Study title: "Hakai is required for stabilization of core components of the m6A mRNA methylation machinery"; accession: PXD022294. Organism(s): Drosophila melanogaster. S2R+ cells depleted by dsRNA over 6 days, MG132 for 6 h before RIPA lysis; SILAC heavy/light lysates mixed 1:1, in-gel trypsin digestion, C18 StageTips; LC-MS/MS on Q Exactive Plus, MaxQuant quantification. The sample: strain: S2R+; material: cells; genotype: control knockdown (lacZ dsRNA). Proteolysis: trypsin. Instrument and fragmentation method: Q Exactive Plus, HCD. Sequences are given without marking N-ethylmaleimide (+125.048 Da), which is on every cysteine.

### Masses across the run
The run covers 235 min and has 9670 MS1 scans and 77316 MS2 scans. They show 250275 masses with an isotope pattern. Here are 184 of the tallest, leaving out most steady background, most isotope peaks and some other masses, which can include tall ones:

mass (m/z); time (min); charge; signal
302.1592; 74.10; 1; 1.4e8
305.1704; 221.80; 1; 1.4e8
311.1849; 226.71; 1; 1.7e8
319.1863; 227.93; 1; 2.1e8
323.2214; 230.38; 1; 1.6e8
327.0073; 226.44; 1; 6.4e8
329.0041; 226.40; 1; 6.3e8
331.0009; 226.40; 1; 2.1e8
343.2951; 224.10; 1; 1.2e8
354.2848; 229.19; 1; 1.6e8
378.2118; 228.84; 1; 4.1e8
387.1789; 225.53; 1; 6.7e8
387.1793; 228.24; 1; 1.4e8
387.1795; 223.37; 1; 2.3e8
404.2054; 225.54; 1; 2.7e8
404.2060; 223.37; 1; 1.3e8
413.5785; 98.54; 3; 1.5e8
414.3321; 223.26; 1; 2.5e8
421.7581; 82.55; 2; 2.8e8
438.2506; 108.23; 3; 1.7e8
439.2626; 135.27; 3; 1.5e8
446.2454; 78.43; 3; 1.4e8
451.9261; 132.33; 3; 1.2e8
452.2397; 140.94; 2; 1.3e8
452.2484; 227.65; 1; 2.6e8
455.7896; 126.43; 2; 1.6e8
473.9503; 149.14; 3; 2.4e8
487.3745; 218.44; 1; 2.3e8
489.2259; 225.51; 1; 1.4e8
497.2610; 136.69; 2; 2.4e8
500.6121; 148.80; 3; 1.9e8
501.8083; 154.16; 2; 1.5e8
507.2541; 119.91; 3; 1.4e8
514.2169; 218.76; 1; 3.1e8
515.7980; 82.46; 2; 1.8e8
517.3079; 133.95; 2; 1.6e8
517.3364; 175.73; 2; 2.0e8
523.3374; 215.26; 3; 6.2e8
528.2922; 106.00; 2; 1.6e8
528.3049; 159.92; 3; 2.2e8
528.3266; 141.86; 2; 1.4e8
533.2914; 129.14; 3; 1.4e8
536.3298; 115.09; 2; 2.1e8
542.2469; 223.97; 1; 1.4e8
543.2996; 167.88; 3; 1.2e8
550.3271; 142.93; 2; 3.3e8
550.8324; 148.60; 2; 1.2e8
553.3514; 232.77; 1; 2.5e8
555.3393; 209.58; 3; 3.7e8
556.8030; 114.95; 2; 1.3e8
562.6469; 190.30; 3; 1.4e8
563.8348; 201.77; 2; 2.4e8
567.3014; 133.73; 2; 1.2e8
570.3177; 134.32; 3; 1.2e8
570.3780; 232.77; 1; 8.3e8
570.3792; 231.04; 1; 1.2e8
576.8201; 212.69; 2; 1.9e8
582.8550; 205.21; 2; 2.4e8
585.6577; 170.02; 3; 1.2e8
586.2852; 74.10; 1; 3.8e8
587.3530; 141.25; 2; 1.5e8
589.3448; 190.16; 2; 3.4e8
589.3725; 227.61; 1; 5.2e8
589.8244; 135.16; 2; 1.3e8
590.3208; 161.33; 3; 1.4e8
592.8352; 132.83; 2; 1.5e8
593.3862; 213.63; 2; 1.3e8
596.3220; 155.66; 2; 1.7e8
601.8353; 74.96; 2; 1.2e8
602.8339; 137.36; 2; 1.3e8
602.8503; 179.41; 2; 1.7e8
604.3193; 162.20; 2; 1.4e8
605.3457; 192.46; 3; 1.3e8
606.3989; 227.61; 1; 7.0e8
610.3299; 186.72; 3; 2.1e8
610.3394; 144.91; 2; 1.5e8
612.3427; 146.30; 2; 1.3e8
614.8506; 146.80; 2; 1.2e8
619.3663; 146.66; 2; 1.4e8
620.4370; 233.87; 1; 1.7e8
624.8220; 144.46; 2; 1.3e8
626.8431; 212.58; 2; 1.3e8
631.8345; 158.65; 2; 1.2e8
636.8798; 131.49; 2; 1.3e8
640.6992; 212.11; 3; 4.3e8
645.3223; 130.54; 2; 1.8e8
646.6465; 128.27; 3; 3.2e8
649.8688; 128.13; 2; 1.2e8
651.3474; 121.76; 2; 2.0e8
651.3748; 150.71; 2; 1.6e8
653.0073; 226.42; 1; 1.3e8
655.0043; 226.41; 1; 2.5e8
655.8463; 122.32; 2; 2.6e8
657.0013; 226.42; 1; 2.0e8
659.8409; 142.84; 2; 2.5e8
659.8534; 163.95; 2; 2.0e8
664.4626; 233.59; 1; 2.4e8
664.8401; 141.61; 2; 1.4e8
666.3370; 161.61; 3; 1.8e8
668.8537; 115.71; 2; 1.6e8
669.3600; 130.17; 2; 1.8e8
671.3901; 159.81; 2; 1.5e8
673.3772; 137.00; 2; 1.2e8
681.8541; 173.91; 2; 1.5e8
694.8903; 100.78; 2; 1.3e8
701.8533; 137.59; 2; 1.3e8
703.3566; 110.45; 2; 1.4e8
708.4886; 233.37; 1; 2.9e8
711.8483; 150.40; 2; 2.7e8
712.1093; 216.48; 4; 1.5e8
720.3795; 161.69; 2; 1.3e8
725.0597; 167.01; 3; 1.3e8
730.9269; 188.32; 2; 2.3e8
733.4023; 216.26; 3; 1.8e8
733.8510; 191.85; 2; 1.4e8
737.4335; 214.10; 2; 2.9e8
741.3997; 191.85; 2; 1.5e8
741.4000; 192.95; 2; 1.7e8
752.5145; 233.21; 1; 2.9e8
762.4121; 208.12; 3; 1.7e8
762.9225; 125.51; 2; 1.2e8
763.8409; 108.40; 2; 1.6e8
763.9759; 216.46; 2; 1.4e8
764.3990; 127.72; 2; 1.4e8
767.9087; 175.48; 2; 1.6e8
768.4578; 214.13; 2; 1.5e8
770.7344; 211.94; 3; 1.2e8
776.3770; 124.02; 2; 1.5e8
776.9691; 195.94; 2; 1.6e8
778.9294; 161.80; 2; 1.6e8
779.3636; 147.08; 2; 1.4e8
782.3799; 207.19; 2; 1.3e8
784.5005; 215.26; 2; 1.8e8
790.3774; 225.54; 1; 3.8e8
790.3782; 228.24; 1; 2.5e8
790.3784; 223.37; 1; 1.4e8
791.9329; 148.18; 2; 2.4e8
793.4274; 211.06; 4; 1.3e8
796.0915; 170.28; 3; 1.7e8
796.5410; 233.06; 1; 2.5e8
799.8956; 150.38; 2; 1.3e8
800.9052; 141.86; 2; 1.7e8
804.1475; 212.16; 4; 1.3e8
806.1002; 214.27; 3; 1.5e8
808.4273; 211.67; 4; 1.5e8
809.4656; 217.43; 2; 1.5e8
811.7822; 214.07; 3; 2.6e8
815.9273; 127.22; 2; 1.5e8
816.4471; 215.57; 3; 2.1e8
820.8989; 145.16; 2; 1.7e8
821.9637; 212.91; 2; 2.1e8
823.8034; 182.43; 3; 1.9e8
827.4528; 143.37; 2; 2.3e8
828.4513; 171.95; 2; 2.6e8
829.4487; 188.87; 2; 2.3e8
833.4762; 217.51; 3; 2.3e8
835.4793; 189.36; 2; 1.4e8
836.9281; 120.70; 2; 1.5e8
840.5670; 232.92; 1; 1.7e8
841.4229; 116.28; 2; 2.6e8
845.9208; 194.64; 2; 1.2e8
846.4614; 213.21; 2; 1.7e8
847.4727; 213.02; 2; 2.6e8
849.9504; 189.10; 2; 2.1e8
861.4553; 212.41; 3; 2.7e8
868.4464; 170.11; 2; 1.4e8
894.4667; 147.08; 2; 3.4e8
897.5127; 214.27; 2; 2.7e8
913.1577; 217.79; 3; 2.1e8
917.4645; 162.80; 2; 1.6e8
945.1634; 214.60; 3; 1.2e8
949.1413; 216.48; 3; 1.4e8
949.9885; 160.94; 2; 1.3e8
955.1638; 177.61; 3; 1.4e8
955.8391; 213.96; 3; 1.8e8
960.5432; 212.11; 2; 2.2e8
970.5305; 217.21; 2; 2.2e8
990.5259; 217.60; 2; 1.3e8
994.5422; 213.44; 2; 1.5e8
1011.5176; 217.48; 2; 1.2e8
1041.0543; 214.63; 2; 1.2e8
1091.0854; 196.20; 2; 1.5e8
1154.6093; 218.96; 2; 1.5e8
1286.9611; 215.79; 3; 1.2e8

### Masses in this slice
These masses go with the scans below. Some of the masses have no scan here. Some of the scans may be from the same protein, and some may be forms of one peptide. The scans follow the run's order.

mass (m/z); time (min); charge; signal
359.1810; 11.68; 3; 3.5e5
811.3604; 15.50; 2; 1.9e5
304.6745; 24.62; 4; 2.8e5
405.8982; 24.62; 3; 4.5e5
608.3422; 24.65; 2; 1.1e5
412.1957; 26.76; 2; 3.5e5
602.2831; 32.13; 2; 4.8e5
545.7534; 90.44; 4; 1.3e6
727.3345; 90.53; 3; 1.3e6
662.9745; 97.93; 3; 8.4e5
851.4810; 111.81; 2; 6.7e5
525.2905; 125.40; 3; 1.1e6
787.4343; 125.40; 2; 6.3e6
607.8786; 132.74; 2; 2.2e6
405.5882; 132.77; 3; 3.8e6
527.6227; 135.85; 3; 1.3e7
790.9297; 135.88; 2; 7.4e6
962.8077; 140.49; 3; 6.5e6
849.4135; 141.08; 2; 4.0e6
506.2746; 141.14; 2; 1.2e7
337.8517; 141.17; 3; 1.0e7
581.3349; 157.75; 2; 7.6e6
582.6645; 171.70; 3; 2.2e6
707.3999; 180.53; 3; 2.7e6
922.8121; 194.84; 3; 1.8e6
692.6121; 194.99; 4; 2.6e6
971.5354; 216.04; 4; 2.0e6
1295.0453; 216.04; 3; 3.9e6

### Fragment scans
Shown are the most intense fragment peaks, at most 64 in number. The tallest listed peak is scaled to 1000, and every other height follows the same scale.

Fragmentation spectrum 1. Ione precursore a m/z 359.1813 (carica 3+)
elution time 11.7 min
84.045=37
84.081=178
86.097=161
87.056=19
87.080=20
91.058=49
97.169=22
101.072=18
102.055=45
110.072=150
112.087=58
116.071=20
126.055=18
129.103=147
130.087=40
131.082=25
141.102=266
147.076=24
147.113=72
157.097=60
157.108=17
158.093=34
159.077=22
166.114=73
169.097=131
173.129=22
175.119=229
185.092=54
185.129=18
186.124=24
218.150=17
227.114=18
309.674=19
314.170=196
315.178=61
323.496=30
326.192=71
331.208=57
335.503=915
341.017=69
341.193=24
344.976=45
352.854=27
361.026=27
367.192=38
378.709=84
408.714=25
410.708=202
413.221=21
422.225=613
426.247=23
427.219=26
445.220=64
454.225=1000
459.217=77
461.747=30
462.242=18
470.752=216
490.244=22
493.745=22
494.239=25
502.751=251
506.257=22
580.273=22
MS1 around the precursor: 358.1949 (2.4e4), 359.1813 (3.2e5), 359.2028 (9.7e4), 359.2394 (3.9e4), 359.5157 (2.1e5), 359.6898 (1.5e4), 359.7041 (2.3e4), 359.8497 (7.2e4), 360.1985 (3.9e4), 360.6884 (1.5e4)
What it could be: {"APSSSRPM[+15.9949]AR": 0.99}
What each peak is: imm R-17 (112.087), a2 (141.102), y1-18 (157.108), y1-17 (158.093), b2 (169.097), y1 (175.119), y9^3 (335.503), int SRP (341.193), y6^2 (367.192), y7-64^2 (378.709), y7^2 (410.708), y8-64^2 (422.225), y4-64 (426.247), y8-18^2 (445.220), y8^2 (454.225), y9-64^2 (470.752), y4 (490.244), y9-18^2 (493.745), y9-17^2 (494.239), y9^2 (502.751)

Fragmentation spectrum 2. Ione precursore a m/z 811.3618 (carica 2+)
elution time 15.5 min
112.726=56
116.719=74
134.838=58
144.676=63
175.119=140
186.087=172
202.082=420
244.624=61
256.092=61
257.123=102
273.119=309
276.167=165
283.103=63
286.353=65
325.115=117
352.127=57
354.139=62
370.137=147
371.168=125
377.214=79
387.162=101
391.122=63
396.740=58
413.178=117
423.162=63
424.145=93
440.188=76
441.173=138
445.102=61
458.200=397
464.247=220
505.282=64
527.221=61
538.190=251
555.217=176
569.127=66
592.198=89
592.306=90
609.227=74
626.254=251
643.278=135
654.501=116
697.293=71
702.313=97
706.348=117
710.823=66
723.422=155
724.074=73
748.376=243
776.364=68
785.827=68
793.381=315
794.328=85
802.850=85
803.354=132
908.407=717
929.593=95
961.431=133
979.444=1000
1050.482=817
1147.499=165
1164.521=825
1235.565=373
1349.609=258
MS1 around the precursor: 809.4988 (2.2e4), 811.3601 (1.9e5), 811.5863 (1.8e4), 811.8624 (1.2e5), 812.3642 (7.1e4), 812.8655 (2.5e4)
What it could be: {"SNANANAADSNQSTTR": 0.99}
What each peak is: y1 (175.119), int NA (186.087), b2 (202.082), b3-17 (256.092), int ANA (257.123), b3 (273.119), y2 (276.167), b4-17 (370.137), int NANA (371.168), y3 (377.214), b4 (387.162), b5-18 (440.188), b5-17 (441.173), b5 (458.200), y4 (464.247), b6-17 (555.217), y5 (592.306), b7-17 (626.254), b7 (643.278), b8-17 (697.293), y14-17^2 (702.313), y6 (706.348), y14^2 (710.823), y7 (793.381), precursor-17^2 (802.850), precursor-17^2+i (803.354), y8 (908.407), y9-18 (961.431), y9 (979.444), y10 (1050.482), y11-17 (1147.499), y11 (1164.521), y12 (1235.565), y13 (1349.609)

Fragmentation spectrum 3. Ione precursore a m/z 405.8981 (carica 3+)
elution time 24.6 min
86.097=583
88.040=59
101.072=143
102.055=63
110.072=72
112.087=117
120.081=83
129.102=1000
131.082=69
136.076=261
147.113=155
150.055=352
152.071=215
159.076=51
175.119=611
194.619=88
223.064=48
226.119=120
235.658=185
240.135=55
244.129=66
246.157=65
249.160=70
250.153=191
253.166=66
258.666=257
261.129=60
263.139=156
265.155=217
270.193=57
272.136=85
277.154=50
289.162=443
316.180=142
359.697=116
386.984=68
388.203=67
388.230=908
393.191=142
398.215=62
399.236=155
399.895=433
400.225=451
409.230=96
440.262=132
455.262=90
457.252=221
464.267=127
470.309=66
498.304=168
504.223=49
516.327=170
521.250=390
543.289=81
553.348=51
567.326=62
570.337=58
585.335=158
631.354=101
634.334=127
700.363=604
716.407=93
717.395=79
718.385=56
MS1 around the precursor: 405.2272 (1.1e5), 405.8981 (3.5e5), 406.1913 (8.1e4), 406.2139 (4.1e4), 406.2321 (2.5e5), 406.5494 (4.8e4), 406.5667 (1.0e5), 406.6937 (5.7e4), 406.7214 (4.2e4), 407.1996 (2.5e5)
What it could be: {"IREVSDKVNR": 0.99}
What each peak is: imm L/I (86.097), imm D (88.040), imm E (102.055), imm R-17 (112.087), y1 (175.119), y3^2 (194.619), int DK (244.129), y4-17^2 (250.153), b2-17 (253.166), y4^2 (258.666), b2 (270.193), y2-17 (272.136), y2 (289.162), y5^2 (316.180), y6^2 (359.697), y3 (388.230), b3 (399.236), precursor-18^3 (399.895), precursor-17^3 (400.225), y7^2 (409.230), b8-18^2 (455.262), b8^2 (464.267), a4 (470.309), b4 (498.304), y4 (516.327), y9-17^2 (543.289), b5-18 (567.326), b5 (585.335), y5 (631.354), b6 (700.363), y6 (718.385)

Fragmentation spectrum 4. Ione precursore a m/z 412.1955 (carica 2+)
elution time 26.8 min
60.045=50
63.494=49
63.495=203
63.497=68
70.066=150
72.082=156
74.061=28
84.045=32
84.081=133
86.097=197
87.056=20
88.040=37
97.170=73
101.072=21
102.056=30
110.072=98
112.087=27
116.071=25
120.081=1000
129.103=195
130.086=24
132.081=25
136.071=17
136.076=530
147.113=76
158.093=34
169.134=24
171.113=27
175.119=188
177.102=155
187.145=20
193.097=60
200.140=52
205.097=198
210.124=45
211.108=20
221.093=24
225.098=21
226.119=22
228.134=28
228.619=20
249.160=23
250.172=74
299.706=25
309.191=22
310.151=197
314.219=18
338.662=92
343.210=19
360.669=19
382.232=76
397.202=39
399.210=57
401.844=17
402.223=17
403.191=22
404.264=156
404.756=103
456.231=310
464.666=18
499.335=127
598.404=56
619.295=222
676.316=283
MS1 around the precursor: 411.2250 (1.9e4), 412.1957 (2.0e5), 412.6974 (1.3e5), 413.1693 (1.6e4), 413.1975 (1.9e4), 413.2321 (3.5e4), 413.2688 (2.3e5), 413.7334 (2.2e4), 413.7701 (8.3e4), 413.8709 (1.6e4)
What it could be: {"FGYGSHR": 0.95}
What each peak is: imm S (60.045), imm H (110.072), imm R-17 (112.087), imm F (120.081), imm Y (136.076), y1-17 (158.093), y1 (175.119), a2 (177.102), int GY-28 (193.097), b2 (205.097), int GY (221.093), int SH (225.098), y4^2 (228.619), y5^2 (310.151), y6^2 (338.662), y3 (399.210), precursor-18^2 (403.191), y4 (456.231), y5 (619.295), y6 (676.316)

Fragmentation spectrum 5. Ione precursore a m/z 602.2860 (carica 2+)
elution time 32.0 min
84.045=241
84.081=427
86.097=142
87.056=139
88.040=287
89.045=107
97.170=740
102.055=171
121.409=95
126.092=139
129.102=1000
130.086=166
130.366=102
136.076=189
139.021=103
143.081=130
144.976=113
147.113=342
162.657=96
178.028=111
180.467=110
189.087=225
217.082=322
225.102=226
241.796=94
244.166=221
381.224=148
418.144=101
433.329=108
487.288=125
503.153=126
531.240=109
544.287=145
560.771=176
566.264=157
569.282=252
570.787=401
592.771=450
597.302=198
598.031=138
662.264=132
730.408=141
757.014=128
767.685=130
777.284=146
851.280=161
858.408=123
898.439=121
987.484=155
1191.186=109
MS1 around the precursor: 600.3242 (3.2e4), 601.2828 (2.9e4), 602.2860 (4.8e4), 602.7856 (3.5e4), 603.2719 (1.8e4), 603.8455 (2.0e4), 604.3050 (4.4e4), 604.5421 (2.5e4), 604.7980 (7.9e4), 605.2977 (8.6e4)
What it could be: {"SETENVYHPK": 0.99}
What each peak is: imm E-18 (84.045), imm K-17 (84.081), imm N (87.056), imm E (102.055), y1-18 (129.102), y1-17 (130.086), imm Y (136.076), y1 (147.113), a2 (189.087), b2 (217.082), y2 (244.166), y3 (381.224), y4 (544.287), y8 (987.484)

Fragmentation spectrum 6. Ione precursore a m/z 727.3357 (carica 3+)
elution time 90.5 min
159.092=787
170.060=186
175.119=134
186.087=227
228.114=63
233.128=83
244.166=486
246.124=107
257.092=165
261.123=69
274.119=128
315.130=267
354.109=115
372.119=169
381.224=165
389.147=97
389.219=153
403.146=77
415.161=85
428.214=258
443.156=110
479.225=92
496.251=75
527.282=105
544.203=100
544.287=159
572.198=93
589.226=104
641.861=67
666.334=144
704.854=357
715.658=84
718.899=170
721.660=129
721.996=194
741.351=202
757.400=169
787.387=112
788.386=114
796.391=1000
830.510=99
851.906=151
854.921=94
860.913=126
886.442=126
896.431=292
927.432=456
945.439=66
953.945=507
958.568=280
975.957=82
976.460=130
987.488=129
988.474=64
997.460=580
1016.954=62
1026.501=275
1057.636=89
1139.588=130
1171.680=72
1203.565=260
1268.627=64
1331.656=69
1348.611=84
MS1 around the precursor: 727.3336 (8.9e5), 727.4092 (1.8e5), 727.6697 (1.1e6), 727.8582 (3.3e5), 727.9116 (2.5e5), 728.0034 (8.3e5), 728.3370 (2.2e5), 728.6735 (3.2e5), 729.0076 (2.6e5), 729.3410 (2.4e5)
Compared with scan 5, this peptide measures about 976.43 Da heavier. Shared peaks include that scan's y2, y3, y4 and y8.
What it could be: {"WSDAEPYKSETENVYHPK": 0.99}
What each peak is: imm W (159.092), int PY-28 (233.128), y2 (244.166), a2 (246.124), int PY (261.123), b2 (274.119), y3 (381.224), b3 (389.147), int PYK (389.219), int SDAE (403.146), y4 (544.287), b5 (589.226), y11^2 (666.334), precursor-17^3 (721.660), precursor-17^3+i (721.996), y6 (757.400), y13-18^2 (787.387), y13^2 (796.391), y14-18^2 (851.906), y14^2 (860.913), y7 (886.442), y15^2 (896.431), y16-17^2 (945.439), y16^2 (953.945), y8 (987.488), y17^2 (997.460), y10 (1203.565), y11 (1331.656)
Looks chimeric with: GPQNVQAELTLKR, 2+, precursor 727.41. Ions: y1 (175.119), b5 (496.251), y7 (830.510), y8 (958.568), y9 (1057.636), y10 (1171.680)

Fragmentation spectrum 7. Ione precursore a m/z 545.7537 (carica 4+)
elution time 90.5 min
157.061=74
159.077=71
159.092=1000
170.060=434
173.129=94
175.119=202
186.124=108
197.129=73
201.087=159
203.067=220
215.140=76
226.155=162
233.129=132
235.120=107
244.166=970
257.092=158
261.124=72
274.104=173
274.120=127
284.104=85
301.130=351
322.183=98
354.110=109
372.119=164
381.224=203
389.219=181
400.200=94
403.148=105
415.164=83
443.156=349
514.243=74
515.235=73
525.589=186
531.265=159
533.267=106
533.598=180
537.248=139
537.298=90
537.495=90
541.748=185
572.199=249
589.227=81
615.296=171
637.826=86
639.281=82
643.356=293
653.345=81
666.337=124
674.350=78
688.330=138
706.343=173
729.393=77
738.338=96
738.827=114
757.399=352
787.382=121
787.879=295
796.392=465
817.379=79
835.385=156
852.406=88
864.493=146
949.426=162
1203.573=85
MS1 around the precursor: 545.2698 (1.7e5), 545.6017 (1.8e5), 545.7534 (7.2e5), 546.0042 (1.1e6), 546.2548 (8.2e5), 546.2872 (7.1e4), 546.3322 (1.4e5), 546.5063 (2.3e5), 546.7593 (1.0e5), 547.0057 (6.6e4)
The same neutral mass as scan 6, in a different charge state and at about the same time. Recurring here: that scan's b2, b5, y2, y3, y6, y10, y11^2 and y13^2.
What it could be: {"WSDAEPYKSETENVYHPK": 0.90}
What each peak is: imm W (159.092), int AE (201.087), int SD (203.067), y2-18 (226.155), int PY-28 (233.129), int HP (235.120), y2 (244.166), int PY (261.124), int SDA (274.104), b2 (274.120), int YH (301.130), y5^2 (322.183), y3 (381.224), int PYK (389.219), int VYH (400.200), int SDAE (403.148), int NVYH (514.243), y13^3 (531.265), b5 (589.227), b11-17^2 (639.281), y5 (643.356), y11^2 (666.337), int PYKSET (706.343), y6 (757.399), y13-18^2 (787.382), y13-17^2 (787.879), y13^2 (796.392), y14-17^2 (852.406), y10 (1203.573)

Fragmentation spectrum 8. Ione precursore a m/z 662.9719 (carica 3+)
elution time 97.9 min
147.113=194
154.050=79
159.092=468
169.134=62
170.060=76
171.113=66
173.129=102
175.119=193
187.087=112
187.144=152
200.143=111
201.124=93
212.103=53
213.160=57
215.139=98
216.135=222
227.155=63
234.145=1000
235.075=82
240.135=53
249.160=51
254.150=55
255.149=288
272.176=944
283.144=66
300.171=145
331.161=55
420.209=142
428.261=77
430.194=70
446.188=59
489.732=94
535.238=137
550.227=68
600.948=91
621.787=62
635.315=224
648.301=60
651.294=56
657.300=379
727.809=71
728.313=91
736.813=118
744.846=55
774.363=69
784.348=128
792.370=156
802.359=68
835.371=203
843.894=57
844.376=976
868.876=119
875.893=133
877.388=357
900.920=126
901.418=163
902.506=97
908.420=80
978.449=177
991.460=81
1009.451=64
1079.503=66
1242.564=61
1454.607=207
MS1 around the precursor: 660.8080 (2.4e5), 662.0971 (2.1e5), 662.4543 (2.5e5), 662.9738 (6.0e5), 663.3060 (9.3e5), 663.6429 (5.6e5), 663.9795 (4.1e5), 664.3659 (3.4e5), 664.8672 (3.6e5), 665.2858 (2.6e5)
What it could be: {"WISKDDYTWEKDADSK": 0.99}
What each peak is: y1 (147.113), imm W (159.092), int IS-28 (173.129), int IS (201.124), y2-18 (216.135), y2 (234.145), a2 (272.176), b2 (300.171), y3-18 (331.161), y4 (420.209), int KDAD (430.194), int SKDD (446.188), y8^2 (489.732), y5 (535.238), y15^3 (600.948), y10^2 (621.787), precursor-17^3 (657.300), y12-18^2 (727.809), y12-18^2+i (728.313), y12^2 (736.813), y7-18 (774.363), b12^2 (784.348), y7 (792.370), y14-18^2 (835.371), y14^2 (844.376), b14-17^2 (868.876), b14^2 (877.388), y15^2 (900.920), y15^2+i (901.418), b7 (908.420), y8 (978.449), b8-18 (991.460), y9 (1079.503), y10 (1242.564), y12-18 (1454.607)

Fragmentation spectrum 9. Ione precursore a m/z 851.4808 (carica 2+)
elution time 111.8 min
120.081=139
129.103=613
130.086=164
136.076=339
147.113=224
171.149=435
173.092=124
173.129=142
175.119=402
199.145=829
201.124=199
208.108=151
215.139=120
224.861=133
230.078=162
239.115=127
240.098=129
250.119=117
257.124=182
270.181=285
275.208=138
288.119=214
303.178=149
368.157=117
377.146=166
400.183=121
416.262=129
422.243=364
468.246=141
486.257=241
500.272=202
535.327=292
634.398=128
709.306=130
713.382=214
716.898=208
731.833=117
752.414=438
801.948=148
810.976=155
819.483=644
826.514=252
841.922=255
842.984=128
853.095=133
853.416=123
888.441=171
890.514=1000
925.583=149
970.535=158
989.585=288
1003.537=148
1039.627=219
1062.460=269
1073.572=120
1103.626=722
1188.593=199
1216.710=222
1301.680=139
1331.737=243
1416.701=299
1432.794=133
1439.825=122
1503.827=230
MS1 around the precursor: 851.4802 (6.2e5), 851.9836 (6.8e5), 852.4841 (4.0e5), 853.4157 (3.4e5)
What it could be: {"VVATDINVGAQVIM[+15.9949]KK": 0.98}
What each peak is: y1-18 (129.103), y1-17 (130.086), y1 (147.113), a2 (171.149), int AT (173.092), b2 (199.145), int GAQ (257.124), b3 (270.181), y2 (275.208), int ATD (288.119), y3 (422.243), b5-18 (468.246), b5 (486.257), y4 (535.327), y5 (634.398), b7 (713.382), y13^2 (716.898), y14^2 (752.414), y15^2 (801.948), precursor-64^2 (819.483), y8-64 (826.514), y8 (890.514), y9-64 (925.583), y9 (989.585), y10-64 (1039.627), y10 (1103.626), y11 (1216.710), y12 (1331.737), y13 (1432.794), y14-64 (1439.825), y14 (1503.827)

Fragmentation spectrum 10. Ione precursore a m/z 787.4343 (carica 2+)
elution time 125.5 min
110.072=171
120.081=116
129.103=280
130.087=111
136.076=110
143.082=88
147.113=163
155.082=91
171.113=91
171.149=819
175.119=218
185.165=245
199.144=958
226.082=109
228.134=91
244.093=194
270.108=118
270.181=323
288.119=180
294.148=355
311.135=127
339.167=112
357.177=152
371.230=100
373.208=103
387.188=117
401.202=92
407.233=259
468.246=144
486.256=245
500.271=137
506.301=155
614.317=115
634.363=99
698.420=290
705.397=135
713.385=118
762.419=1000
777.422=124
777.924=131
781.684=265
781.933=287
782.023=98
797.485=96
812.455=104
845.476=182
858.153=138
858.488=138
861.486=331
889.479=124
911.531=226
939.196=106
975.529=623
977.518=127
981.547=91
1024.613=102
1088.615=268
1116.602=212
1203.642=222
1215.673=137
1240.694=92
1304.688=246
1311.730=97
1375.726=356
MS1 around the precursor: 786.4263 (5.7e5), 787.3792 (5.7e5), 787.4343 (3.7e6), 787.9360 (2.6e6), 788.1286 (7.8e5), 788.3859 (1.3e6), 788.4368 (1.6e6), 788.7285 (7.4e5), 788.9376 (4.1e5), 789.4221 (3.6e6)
Relative to scan 9, the neutral mass is about 128.09 Da lighter. Shared peaks include scan 9's b2, b3, b5, b7 and y1. Moved by the same mass: scan 9's y3 to 294.148 (y2 here), y4 to 407.233 (y3 here), y5 to 506.301 (y4 here), y8 to 762.419 (y7 here), y9 to 861.486 (y8 here).
What it could be: {"VVATDINVGAQVIM[+15.9949]K": 0.99}
What each peak is: y1-18 (129.103), y1-17 (130.087), y1 (147.113), int VA (171.113), a2 (171.149), b2 (199.144), int IN (228.134), int ATD-18 (270.108), b3 (270.181), int ATD (288.119), y2 (294.148), b4 (371.230), int VATD (387.188), int ATDI (401.202), y3 (407.233), b5-18 (468.246), b5 (486.256), y4 (506.301), y5 (634.363), y7-64 (698.420), y6 (705.397), b7 (713.385), y7 (762.419), y8-64 (797.485), b8 (812.455), y8 (861.486), y9-64 (911.531), y9 (975.529), y10-64 (1024.613), y10 (1088.615), y11 (1203.642), y12-64 (1240.694), y12 (1304.688), y13-64 (1311.730), y13 (1375.726)

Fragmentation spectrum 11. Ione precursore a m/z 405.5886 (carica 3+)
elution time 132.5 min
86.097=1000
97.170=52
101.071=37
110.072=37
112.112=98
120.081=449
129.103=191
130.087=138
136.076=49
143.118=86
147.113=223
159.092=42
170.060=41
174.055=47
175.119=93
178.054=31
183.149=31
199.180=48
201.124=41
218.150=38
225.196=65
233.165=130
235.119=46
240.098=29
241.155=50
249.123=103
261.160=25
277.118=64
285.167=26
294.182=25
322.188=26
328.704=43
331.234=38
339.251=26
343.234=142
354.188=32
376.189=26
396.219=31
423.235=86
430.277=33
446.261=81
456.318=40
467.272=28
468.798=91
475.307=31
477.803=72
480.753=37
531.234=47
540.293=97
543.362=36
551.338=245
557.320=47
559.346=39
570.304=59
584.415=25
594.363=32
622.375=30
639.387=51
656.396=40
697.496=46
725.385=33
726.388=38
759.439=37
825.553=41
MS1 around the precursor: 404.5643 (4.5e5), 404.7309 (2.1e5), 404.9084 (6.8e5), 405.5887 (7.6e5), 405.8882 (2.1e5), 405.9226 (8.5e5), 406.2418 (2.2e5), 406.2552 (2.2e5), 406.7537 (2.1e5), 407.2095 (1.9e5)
What it could be: {"IFEQLKIPVK": 0.99}
What each peak is: imm L/I (86.097), imm Q (101.071), imm F (120.081), y1-18 (129.103), y1-17 (130.087), y1 (147.113), a2 (233.165), int FE-28 (249.123), b2 (261.160), int FE (277.118), y3 (343.234), y4 (456.318), y8-18^2 (468.798), y8^2 (477.803), y9^2 (551.338), y5 (584.415), y6 (697.496), b6 (759.439), y7 (825.553)

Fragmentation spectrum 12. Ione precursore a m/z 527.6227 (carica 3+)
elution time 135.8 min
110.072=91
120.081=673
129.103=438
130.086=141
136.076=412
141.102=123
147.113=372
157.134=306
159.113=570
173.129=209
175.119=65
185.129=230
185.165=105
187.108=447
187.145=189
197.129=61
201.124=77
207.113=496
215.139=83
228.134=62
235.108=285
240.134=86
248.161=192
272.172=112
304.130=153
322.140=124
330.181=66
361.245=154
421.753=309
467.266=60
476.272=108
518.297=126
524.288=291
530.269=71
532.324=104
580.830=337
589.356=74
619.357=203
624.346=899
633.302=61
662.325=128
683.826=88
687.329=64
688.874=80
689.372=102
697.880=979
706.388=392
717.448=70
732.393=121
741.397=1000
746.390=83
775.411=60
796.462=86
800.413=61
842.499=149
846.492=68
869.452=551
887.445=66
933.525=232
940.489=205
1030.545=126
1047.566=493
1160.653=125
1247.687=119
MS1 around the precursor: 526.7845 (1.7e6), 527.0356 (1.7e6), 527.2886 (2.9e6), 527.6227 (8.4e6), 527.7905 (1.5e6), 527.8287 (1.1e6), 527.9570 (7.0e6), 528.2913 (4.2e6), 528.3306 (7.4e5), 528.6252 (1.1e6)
What it could be: {"VSFSINSEKLDLTK": 0.99}
What each peak is: imm F (120.081), y1-18 (129.103), y1-17 (130.086), y1 (147.113), a2 (159.113), int SI-28 (173.129), b2 (187.108), int LT-28 (187.145), int LT-18 (197.129), int SI (201.124), int SF-28 (207.113), int LT (215.139), int IN (228.134), int SF (235.108), y2 (248.161), int SFS-18 (304.130), int SFS (322.140), y3 (361.245), y8^2 (467.266), y4 (476.272), y9^2 (524.288), y10^2 (580.830), y5 (589.356), y11^2 (624.346), y12-18^2 (688.874), y12-17^2 (689.372), y12^2 (697.880), y6 (717.448), y13-18^2 (732.393), y13^2 (741.397), y7 (846.492), y8 (933.525), y9-17 (1030.545), y9 (1047.566), y10 (1160.653), y11 (1247.687)

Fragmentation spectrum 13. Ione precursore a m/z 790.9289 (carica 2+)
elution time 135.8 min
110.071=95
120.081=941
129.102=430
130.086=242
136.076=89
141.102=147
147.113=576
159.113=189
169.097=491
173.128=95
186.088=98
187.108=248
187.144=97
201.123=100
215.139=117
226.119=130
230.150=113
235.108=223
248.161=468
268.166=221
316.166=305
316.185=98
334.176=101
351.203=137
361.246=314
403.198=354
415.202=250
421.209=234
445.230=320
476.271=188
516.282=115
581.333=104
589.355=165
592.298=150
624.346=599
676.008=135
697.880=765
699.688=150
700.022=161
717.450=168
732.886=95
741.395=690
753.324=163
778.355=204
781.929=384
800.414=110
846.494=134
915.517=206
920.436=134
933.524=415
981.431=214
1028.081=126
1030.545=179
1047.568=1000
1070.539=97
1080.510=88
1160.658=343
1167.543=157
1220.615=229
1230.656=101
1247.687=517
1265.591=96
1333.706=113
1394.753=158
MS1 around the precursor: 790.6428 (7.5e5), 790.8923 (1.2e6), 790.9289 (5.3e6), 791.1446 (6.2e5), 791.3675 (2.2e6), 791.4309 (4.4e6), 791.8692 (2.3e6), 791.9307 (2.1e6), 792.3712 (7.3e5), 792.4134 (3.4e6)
Same neutral mass as scan 12, at another charge and at about the same time. Shared peaks include scan 12's y7, y8, y9, y10, y11, y11^2, y12^2 and y13^2.
What it could be: {"VSFSINSEKLDLTK": 0.99}
What each peak is: imm F (120.081), y1-18 (129.102), y1-17 (130.086), y1 (147.113), a2 (159.113), b2-18 (169.097), int SI-28 (173.128), b2 (187.108), int LT-28 (187.144), int SI (201.123), int LT (215.139), y2-18 (230.150), int SF (235.108), y2 (248.161), b3-18 (316.166), b3 (334.176), y3 (361.246), b4-18 (403.198), b4 (421.209), y4 (476.271), b5-18 (516.282), y5 (589.355), y11^2 (624.346), y12^2 (697.880), y6 (717.450), y13-17^2 (732.886), y13^2 (741.395), precursor-18^2 (781.929), y7 (846.494), y8-18 (915.517), y8 (933.524), y9-17 (1030.545), y9 (1047.568), y10 (1160.658), b11 (1220.615), y11-17 (1230.656), y11 (1247.687), b12 (1333.706), y12 (1394.753)

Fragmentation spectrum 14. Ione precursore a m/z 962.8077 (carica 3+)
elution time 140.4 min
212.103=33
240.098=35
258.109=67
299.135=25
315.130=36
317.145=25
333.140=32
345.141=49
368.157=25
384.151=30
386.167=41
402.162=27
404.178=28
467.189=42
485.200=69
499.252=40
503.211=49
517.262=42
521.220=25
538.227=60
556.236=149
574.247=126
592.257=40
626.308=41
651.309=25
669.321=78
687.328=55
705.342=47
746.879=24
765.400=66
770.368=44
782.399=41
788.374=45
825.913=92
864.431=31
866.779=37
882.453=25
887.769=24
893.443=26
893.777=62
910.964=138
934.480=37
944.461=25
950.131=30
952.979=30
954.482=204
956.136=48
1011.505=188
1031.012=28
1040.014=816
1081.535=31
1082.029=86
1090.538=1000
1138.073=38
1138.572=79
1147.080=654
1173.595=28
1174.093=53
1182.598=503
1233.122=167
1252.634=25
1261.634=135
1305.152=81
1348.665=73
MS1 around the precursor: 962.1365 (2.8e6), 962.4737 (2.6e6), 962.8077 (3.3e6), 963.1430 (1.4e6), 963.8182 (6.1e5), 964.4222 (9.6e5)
What it could be: {"STSSGTALTGNSGLSAQISVNADREAFSR as its M+2 isotope": 0.99}
What each peak is: b3-18 (258.109), int SGTA (317.145), int TSSG (333.140), b4-18 (345.141), b5-18 (402.162), b6-18 (503.211), b6 (521.220), b7-18 (574.247), b7 (592.257), y11^2 (626.308), b8-18 (687.328), b8 (705.342), y13^2 (746.879), y6 (765.400), y14^2 (782.399), b9-18 (788.374), y15^2 (825.913), y16^2 (882.453), y17^2 (910.964), y18^2 (954.482), precursor-18^3 (956.136), y19^2 (1011.505), y20-18^2 (1031.012), y20^2 (1040.014), y21-18^2 (1081.535), y21-17^2 (1082.029), y21^2 (1090.538), y22-18^2 (1138.073), y22-18^2+i (1138.572), y22^2 (1147.080), y23-18^2 (1173.595), y23-17^2 (1174.093), y23^2 (1182.598), y24^2 (1233.122), y25-18^2 (1252.634), y25^2 (1261.634), y26^2 (1305.152), y27^2 (1348.665)

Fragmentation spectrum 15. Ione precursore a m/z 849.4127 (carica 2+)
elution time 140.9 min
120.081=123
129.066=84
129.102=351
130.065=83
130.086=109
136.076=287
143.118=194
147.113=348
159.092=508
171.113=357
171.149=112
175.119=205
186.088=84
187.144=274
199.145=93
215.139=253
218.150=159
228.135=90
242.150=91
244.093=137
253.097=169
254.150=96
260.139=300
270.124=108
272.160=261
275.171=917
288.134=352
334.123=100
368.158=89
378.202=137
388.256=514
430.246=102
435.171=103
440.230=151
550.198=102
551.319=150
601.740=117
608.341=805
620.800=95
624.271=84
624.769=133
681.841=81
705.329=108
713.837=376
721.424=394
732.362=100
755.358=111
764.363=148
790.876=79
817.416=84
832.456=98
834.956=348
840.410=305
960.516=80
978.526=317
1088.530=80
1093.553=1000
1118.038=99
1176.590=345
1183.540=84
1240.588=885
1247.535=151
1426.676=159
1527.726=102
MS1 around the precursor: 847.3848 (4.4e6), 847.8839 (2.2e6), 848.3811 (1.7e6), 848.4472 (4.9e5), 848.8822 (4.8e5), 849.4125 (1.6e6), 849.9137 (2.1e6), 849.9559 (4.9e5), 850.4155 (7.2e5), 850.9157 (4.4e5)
What it could be: {"VATWM[+15.9949]DEQLGYIGAK": 0.99}
What each peak is: int GA (129.066), y1-18 (129.102), y1-17 (130.086), imm Y (136.076), a2 (143.118), y1 (147.113), imm W (159.092), b2 (171.113), y2 (218.150), int QL (242.150), b3-18 (254.150), int TW-28 (260.139), int TW-18 (270.124), b3 (272.160), y3 (275.171), int TW (288.134), int WM[+15.9949] (334.123), y4 (388.256), int TWM[+15.9949] (435.171), b4-18 (440.230), int TWM[+15.9949]D (550.198), y5 (551.319), y6 (608.341), y11^2 (620.800), y12-64^2 (681.841), y12-17^2 (705.329), y12^2 (713.837), y7 (721.424), y13-64^2 (732.362), y13-18^2 (755.358), y13^2 (764.363), y14-18^2 (790.876), precursor-64^2 (817.416), y8-17 (832.456), precursor-18^2 (840.410), y9-18 (960.516), y9 (978.526), y10 (1093.553), y11-64 (1176.590), y11 (1240.588), y12 (1426.676), y13 (1527.726)

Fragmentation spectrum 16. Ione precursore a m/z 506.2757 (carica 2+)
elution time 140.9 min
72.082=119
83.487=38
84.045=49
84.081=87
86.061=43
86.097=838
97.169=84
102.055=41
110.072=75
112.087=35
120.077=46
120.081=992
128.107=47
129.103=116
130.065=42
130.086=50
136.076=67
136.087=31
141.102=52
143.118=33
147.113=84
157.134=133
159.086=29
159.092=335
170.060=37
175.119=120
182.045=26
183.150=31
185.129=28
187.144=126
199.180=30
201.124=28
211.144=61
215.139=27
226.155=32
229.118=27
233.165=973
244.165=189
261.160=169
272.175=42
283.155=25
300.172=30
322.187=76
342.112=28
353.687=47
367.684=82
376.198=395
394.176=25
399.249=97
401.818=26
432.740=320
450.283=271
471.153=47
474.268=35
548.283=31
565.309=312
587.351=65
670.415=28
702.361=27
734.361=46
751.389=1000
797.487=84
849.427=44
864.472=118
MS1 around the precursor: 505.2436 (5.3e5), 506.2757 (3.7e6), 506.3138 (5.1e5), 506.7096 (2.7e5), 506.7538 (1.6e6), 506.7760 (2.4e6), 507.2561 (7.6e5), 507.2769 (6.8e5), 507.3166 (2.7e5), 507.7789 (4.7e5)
What it could be: {"FLWDKFR": 0.99}
What each peak is: imm K-17 (84.081), imm L/I (86.097), imm R-17 (112.087), imm F (120.081), imm W (159.092), y1 (175.119), a2 (233.165), b2 (261.160), int LW-28 (272.175), y4^2 (283.155), int LW (300.172), y2 (322.187), y5-17^2 (367.684), y5^2 (376.198), y6^2 (432.740), y3 (450.283), y4-17 (548.283), y4 (565.309), y5-17 (734.361), y5 (751.389), y6 (864.472)

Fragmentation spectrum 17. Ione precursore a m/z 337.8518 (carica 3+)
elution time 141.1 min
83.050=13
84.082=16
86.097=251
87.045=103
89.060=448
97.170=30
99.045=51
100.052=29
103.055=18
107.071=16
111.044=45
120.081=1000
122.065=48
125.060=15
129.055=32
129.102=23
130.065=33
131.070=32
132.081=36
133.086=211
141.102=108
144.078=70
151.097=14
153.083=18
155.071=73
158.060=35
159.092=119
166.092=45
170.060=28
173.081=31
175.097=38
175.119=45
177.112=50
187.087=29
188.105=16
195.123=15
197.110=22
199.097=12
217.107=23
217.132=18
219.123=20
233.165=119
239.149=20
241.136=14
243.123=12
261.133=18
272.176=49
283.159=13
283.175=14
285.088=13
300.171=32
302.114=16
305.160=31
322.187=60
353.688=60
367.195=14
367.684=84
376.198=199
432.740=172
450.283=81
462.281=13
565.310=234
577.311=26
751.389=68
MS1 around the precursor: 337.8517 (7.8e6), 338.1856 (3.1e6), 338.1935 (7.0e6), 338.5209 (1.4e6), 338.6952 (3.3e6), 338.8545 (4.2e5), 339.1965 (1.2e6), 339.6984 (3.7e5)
Same neutral mass as scan 16, in a different charge state and at about the same time. Recurring here: that scan's y1, y2, y3, y4, y4^2, y5, y5^2 and y6^2.
What it could be: {"FLWDKFR": 0.99}
What each peak is: imm K-17 (84.082), imm L/I (86.097), imm F (120.081), y2-17^2 (153.083), imm W (159.092), y1 (175.119), y3-17^2 (217.132), a2 (233.165), int LW-28 (272.176), y4^2 (283.159), int LW (300.171), int WD (302.114), y2-17 (305.160), y2 (322.187), y5-18^2 (367.195), y5-17^2 (367.684), y5^2 (376.198), y6^2 (432.740), y3 (450.283), y4 (565.310), y5 (751.389)

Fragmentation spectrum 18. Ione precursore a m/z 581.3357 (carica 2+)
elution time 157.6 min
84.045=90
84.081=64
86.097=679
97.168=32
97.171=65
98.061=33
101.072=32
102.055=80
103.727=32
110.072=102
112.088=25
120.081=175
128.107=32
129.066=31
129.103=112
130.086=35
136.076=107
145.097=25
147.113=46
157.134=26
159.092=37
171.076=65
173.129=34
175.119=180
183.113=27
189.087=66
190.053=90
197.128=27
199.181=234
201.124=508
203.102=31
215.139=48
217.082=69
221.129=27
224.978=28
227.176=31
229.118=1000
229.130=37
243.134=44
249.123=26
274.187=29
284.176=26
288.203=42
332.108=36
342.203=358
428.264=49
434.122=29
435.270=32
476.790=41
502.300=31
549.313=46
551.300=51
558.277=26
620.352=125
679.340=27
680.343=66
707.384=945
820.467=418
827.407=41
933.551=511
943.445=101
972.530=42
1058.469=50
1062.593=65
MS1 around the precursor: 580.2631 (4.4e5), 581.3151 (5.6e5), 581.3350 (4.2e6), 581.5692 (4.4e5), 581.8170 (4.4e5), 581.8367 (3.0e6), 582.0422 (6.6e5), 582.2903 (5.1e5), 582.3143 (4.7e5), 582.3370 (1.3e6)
What it could be: {"VELISANFIR": 0.99}
What each peak is: imm E-18 (84.045), imm L/I (86.097), imm E (102.055), imm R-17 (112.088), imm F (120.081), y1 (175.119), int LI-28 (199.181), a2 (201.124), int EL-28 (215.139), int LI (227.176), b2 (229.118), int EL (243.134), y2 (288.203), b3 (342.203), y3 (435.270), y4 (549.313), y5 (620.352), y6 (707.384), y7 (820.467), y8 (933.551), y9 (1062.593)

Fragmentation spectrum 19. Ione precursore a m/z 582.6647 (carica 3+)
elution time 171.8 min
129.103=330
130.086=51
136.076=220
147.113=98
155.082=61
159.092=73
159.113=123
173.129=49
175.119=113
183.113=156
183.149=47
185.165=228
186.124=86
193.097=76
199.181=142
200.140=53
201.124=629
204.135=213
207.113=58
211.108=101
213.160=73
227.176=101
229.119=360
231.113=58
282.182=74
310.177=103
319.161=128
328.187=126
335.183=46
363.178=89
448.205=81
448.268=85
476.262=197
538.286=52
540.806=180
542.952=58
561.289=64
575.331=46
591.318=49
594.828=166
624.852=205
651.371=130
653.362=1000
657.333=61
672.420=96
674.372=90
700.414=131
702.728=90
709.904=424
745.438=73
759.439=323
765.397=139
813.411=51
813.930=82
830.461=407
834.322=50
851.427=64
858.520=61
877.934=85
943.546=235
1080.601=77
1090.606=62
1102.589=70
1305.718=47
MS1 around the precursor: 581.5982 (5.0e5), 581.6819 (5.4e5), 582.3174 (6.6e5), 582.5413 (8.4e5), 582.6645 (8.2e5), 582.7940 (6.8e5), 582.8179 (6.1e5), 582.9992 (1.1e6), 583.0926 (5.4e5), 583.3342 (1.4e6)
What it could be: {"EVVIGPAHIGVLLEDGK": 0.99}
What each peak is: y1-18 (129.103), y1-17 (130.086), y1 (147.113), int GP (155.082), int VI-28 (185.165), y2-18 (186.124), int LL-28 (199.181), a2 (201.124), y2 (204.135), b2-18 (211.108), int VI (213.160), int LL (227.176), b2 (229.119), b3-18 (310.177), y3 (319.161), b3 (328.187), int GPAH (363.178), y4 (448.205), int PAHIG (476.262), y10^2 (540.806), y5 (561.289), int PAHIGV (575.331), y12^2 (624.852), y13^2 (653.362), y6 (674.372), y14^2 (709.904), y15^2 (759.439), y8 (830.461), y9 (943.546), y10 (1080.601), y13 (1305.718)

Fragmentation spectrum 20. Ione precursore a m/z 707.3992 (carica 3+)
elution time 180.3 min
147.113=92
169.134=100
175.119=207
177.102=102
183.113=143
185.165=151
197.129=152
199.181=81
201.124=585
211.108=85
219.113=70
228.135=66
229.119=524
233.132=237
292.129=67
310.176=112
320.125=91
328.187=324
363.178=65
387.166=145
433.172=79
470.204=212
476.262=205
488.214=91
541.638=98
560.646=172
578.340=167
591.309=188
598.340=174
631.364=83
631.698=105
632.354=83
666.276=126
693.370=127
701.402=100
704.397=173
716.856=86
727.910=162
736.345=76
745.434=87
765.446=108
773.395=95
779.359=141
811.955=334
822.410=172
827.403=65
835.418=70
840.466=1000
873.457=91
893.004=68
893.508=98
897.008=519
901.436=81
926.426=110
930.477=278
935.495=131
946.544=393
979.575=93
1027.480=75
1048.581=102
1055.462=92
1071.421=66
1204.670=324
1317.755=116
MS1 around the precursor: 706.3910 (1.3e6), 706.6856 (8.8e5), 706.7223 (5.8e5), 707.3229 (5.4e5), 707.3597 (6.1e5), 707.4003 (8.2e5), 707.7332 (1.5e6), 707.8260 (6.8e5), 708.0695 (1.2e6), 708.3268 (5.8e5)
Against scan 19, the neutral mass is about 374.20 Da heavier. Shared peaks include scan 19's b2 and b3. Moved by the same mass: scan 19's y2 to 578.340 (y5 here), y3 to 693.370 (y6 here), y4 to 822.410 (y7 here), y5 to 935.495 (y8 here), y6 to 1048.581 (y9 here).
What it could be: {"EVVIGPAHIGVLLEDGKAFR": 0.99}
What each peak is: y1 (175.119), a2 (201.124), b2-18 (211.108), int AF (219.113), b2 (229.119), b3-18 (310.176), b3 (328.187), int GPAH (363.178), int PAHIG (476.262), y5 (578.340), y17^3 (598.340), y18^3 (631.364), y18^3+i (631.698), y6 (693.370), precursor-18^3 (701.402), y13^2 (727.910), y15^2 (811.955), y7 (822.410), y16^2 (840.466), y17^2 (897.008), y8 (935.495), y18^2 (946.544), y9 (1048.581), y11 (1204.670), y12 (1317.755)

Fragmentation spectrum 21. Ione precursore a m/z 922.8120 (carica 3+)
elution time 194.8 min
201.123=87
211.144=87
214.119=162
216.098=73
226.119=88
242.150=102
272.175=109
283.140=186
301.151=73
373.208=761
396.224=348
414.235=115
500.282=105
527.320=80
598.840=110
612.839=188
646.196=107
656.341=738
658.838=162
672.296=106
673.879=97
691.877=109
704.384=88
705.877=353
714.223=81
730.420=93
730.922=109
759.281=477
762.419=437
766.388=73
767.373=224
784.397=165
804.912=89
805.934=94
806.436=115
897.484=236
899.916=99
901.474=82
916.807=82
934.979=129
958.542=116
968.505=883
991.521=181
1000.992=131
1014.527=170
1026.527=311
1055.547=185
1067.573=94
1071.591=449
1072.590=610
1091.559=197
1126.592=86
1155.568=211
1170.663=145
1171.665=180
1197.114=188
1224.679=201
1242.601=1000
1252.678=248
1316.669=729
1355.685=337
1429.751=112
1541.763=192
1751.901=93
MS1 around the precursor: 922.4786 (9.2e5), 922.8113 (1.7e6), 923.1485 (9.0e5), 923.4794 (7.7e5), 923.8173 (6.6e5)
What it could be: {"KKEPSPM[+15.9949]LSPIWISEELQPWPEK as its M+1 isotope": 0.98}
What each peak is: int LS (201.123), int PI (211.144), int QP (226.119), b4^2 (242.150), y3 (373.208), b11^2 (612.839), y5 (656.341), b12^2 (705.877), b13^2 (762.419), y6-18 (766.388), y6-17 (767.373), y6 (784.397), b14^2 (805.934), b14^2+i (806.436), y7 (897.484), precursor-17^3 (916.807), b16^2 (934.979), b17^2 (991.521), b9 (1014.527), y8 (1026.527), b18^2 (1055.547), y9 (1155.568), b20^2 (1197.114), y10 (1242.601), y11 (1355.685), y12 (1541.763), y14 (1751.901)

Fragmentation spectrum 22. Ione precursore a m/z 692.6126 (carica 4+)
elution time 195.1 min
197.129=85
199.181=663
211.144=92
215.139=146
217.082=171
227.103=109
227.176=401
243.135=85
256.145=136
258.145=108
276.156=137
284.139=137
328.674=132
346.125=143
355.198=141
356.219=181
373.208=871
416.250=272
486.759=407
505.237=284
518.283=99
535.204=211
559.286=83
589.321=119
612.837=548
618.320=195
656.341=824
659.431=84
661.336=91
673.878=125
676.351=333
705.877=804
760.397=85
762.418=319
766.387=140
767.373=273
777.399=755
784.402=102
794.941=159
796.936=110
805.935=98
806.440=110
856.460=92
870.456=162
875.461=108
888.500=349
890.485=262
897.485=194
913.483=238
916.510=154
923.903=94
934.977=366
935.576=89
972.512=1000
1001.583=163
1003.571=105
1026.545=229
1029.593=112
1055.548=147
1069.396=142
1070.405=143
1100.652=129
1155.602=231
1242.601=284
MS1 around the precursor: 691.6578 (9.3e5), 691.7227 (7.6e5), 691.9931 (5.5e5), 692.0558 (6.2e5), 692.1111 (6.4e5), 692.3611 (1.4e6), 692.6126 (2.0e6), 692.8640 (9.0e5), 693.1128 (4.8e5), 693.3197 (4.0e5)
What it could be: {"KKEPSPM[+15.9949]LSPIWISEELQPWPEK as its M+2 isotope": 0.95}
What each peak is: int PI (211.144), int EL-28 (215.139), int SE (217.082), int EP (227.103), int EL (243.135), int PW-28 (256.145), y2-18 (258.145), y2 (276.156), int PW (284.139), y5^2 (328.674), int SEE (346.125), y3-18 (355.198), y3 (373.208), y4 (559.286), b11^2 (612.837), y5 (656.341), b12^2 (705.877), b13^2 (762.418), y6-18 (766.387), y6-17 (767.373), y6 (784.402), b14-18^2 (796.936), b14^2 (805.935), b14^2+i (806.440), b15^2 (870.456), y7 (897.485), b16^2 (934.977), b18^2 (1055.548), y10 (1242.601)

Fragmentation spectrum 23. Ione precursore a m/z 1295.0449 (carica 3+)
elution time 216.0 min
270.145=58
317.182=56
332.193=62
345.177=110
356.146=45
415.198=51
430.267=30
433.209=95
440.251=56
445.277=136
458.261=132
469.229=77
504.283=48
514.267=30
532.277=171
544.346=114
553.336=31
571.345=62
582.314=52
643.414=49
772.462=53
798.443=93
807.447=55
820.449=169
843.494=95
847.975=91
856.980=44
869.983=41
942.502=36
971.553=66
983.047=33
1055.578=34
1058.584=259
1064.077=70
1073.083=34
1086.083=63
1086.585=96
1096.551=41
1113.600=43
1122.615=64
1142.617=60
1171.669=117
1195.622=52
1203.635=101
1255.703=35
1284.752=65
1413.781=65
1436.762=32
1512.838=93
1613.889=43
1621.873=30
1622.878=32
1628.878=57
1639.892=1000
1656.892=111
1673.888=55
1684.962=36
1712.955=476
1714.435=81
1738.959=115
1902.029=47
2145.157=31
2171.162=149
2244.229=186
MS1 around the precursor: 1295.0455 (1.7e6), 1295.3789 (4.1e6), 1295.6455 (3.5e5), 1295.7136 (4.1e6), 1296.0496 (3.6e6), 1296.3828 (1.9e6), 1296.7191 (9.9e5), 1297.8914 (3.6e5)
What it could be: {"STGVIIGGSTSSRPLVTVPATYVPEELISQAEVVLQGK": 0.98}
What each peak is: int PAT (270.145), a4 (317.182), y3 (332.193), b4 (345.177), int PEE (356.146), a5 (430.267), int PATY (433.209), b5-18 (440.251), y4 (445.277), b5 (458.261), int PEEL (469.229), int PATYV (532.277), y5 (544.346), b6-18 (553.336), b6 (571.345), int PEELI (582.314), y6 (643.414), y7 (772.462), b17-18^2 (798.443), b17^2 (807.447), y15^2 (820.449), y8 (843.494), b18-18^2 (847.975), b18^2 (856.980), y16^2 (869.983), y9 (971.553), y10 (1058.584), b22-18^2 (1064.077), b22^2 (1073.083), y20^2 (1086.083), y20^2+i (1086.585), b23^2 (1122.615), y11 (1171.669), b13 (1203.635), y12 (1284.752), b15 (1413.781), b16 (1512.838), b17 (1613.889), y15-18 (1621.873), y15-17 (1622.878), y15 (1639.892), y32^2 (1656.892), a18 (1684.962), b18 (1712.955), y16 (1738.959), y17 (1902.029), b22 (2145.157), y20 (2171.162), b23 (2244.229)

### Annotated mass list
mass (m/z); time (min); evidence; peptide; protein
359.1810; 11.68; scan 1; APSSSRPM[+15.9949]AR; hyd
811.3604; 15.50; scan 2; SNANANAADSNQSTTR; hyd
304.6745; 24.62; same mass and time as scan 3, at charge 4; IREVSDKVNR; hyd
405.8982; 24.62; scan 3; IREVSDKVNR; hyd
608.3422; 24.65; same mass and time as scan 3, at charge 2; IREVSDKVNR; hyd
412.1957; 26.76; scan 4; FGYGSHR; hyd
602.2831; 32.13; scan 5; SETENVYHPK; hyd
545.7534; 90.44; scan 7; WSDAEPYKSETENVYHPK; hyd
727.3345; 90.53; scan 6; WSDAEPYKSETENVYHPK; hyd
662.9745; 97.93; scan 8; WISKDDYTWEKDADSK; hyd
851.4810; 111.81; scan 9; VVATDINVGAQVIM[+15.9949]KK; hyd
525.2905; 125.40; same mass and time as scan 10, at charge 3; VVATDINVGAQVIM[+15.9949]K; hyd
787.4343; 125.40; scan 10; VVATDINVGAQVIM[+15.9949]K; hyd
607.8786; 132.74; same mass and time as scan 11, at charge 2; IFEQLKIPVK; hyd
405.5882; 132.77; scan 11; IFEQLKIPVK; hyd
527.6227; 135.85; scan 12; VSFSINSEKLDLTK; hyd
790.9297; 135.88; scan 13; VSFSINSEKLDLTK; hyd
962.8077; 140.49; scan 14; STSSGTALTGNSGLSAQISVNADREAFSR as its M+2 isotope; hyd
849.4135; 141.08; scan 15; VATWM[+15.9949]DEQLGYIGAK; hyd
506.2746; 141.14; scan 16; FLWDKFR; hyd
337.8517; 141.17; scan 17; FLWDKFR; hyd
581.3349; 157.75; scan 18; VELISANFIR; hyd
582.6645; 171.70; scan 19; EVVIGPAHIGVLLEDGK; hyd
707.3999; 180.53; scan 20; EVVIGPAHIGVLLEDGKAFR; hyd
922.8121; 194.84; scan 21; KKEPSPM[+15.9949]LSPIWISEELQPWPEK as its M+1 isotope; hyd
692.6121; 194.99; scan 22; KKEPSPM[+15.9949]LSPIWISEELQPWPEK as its M+2 isotope; hyd
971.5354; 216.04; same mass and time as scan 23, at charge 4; STGVIIGGSTSSRPLVTVPATYVPEELISQAEVVLQGK; hyd
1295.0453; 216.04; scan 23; STGVIIGGSTSSRPLVTVPATYVPEELISQAEVVLQGK; hyd

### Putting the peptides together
- Scans 1, 2, 3, 4, 5, 6, 7, 8, 9, 10, 11, 12, 13, 14, 15, 16, 17, 18, 19, 20, 21, 22 and 23: 19 peptides of E3 ubiquitin-protein ligase hyd (hyd, P51592). These scans cover residues 22-82, 101-110, 133-170, 264-308, 320-358, 387-404, 414-423, 433-447, 495-501 and 510-525 of its 2885 residues.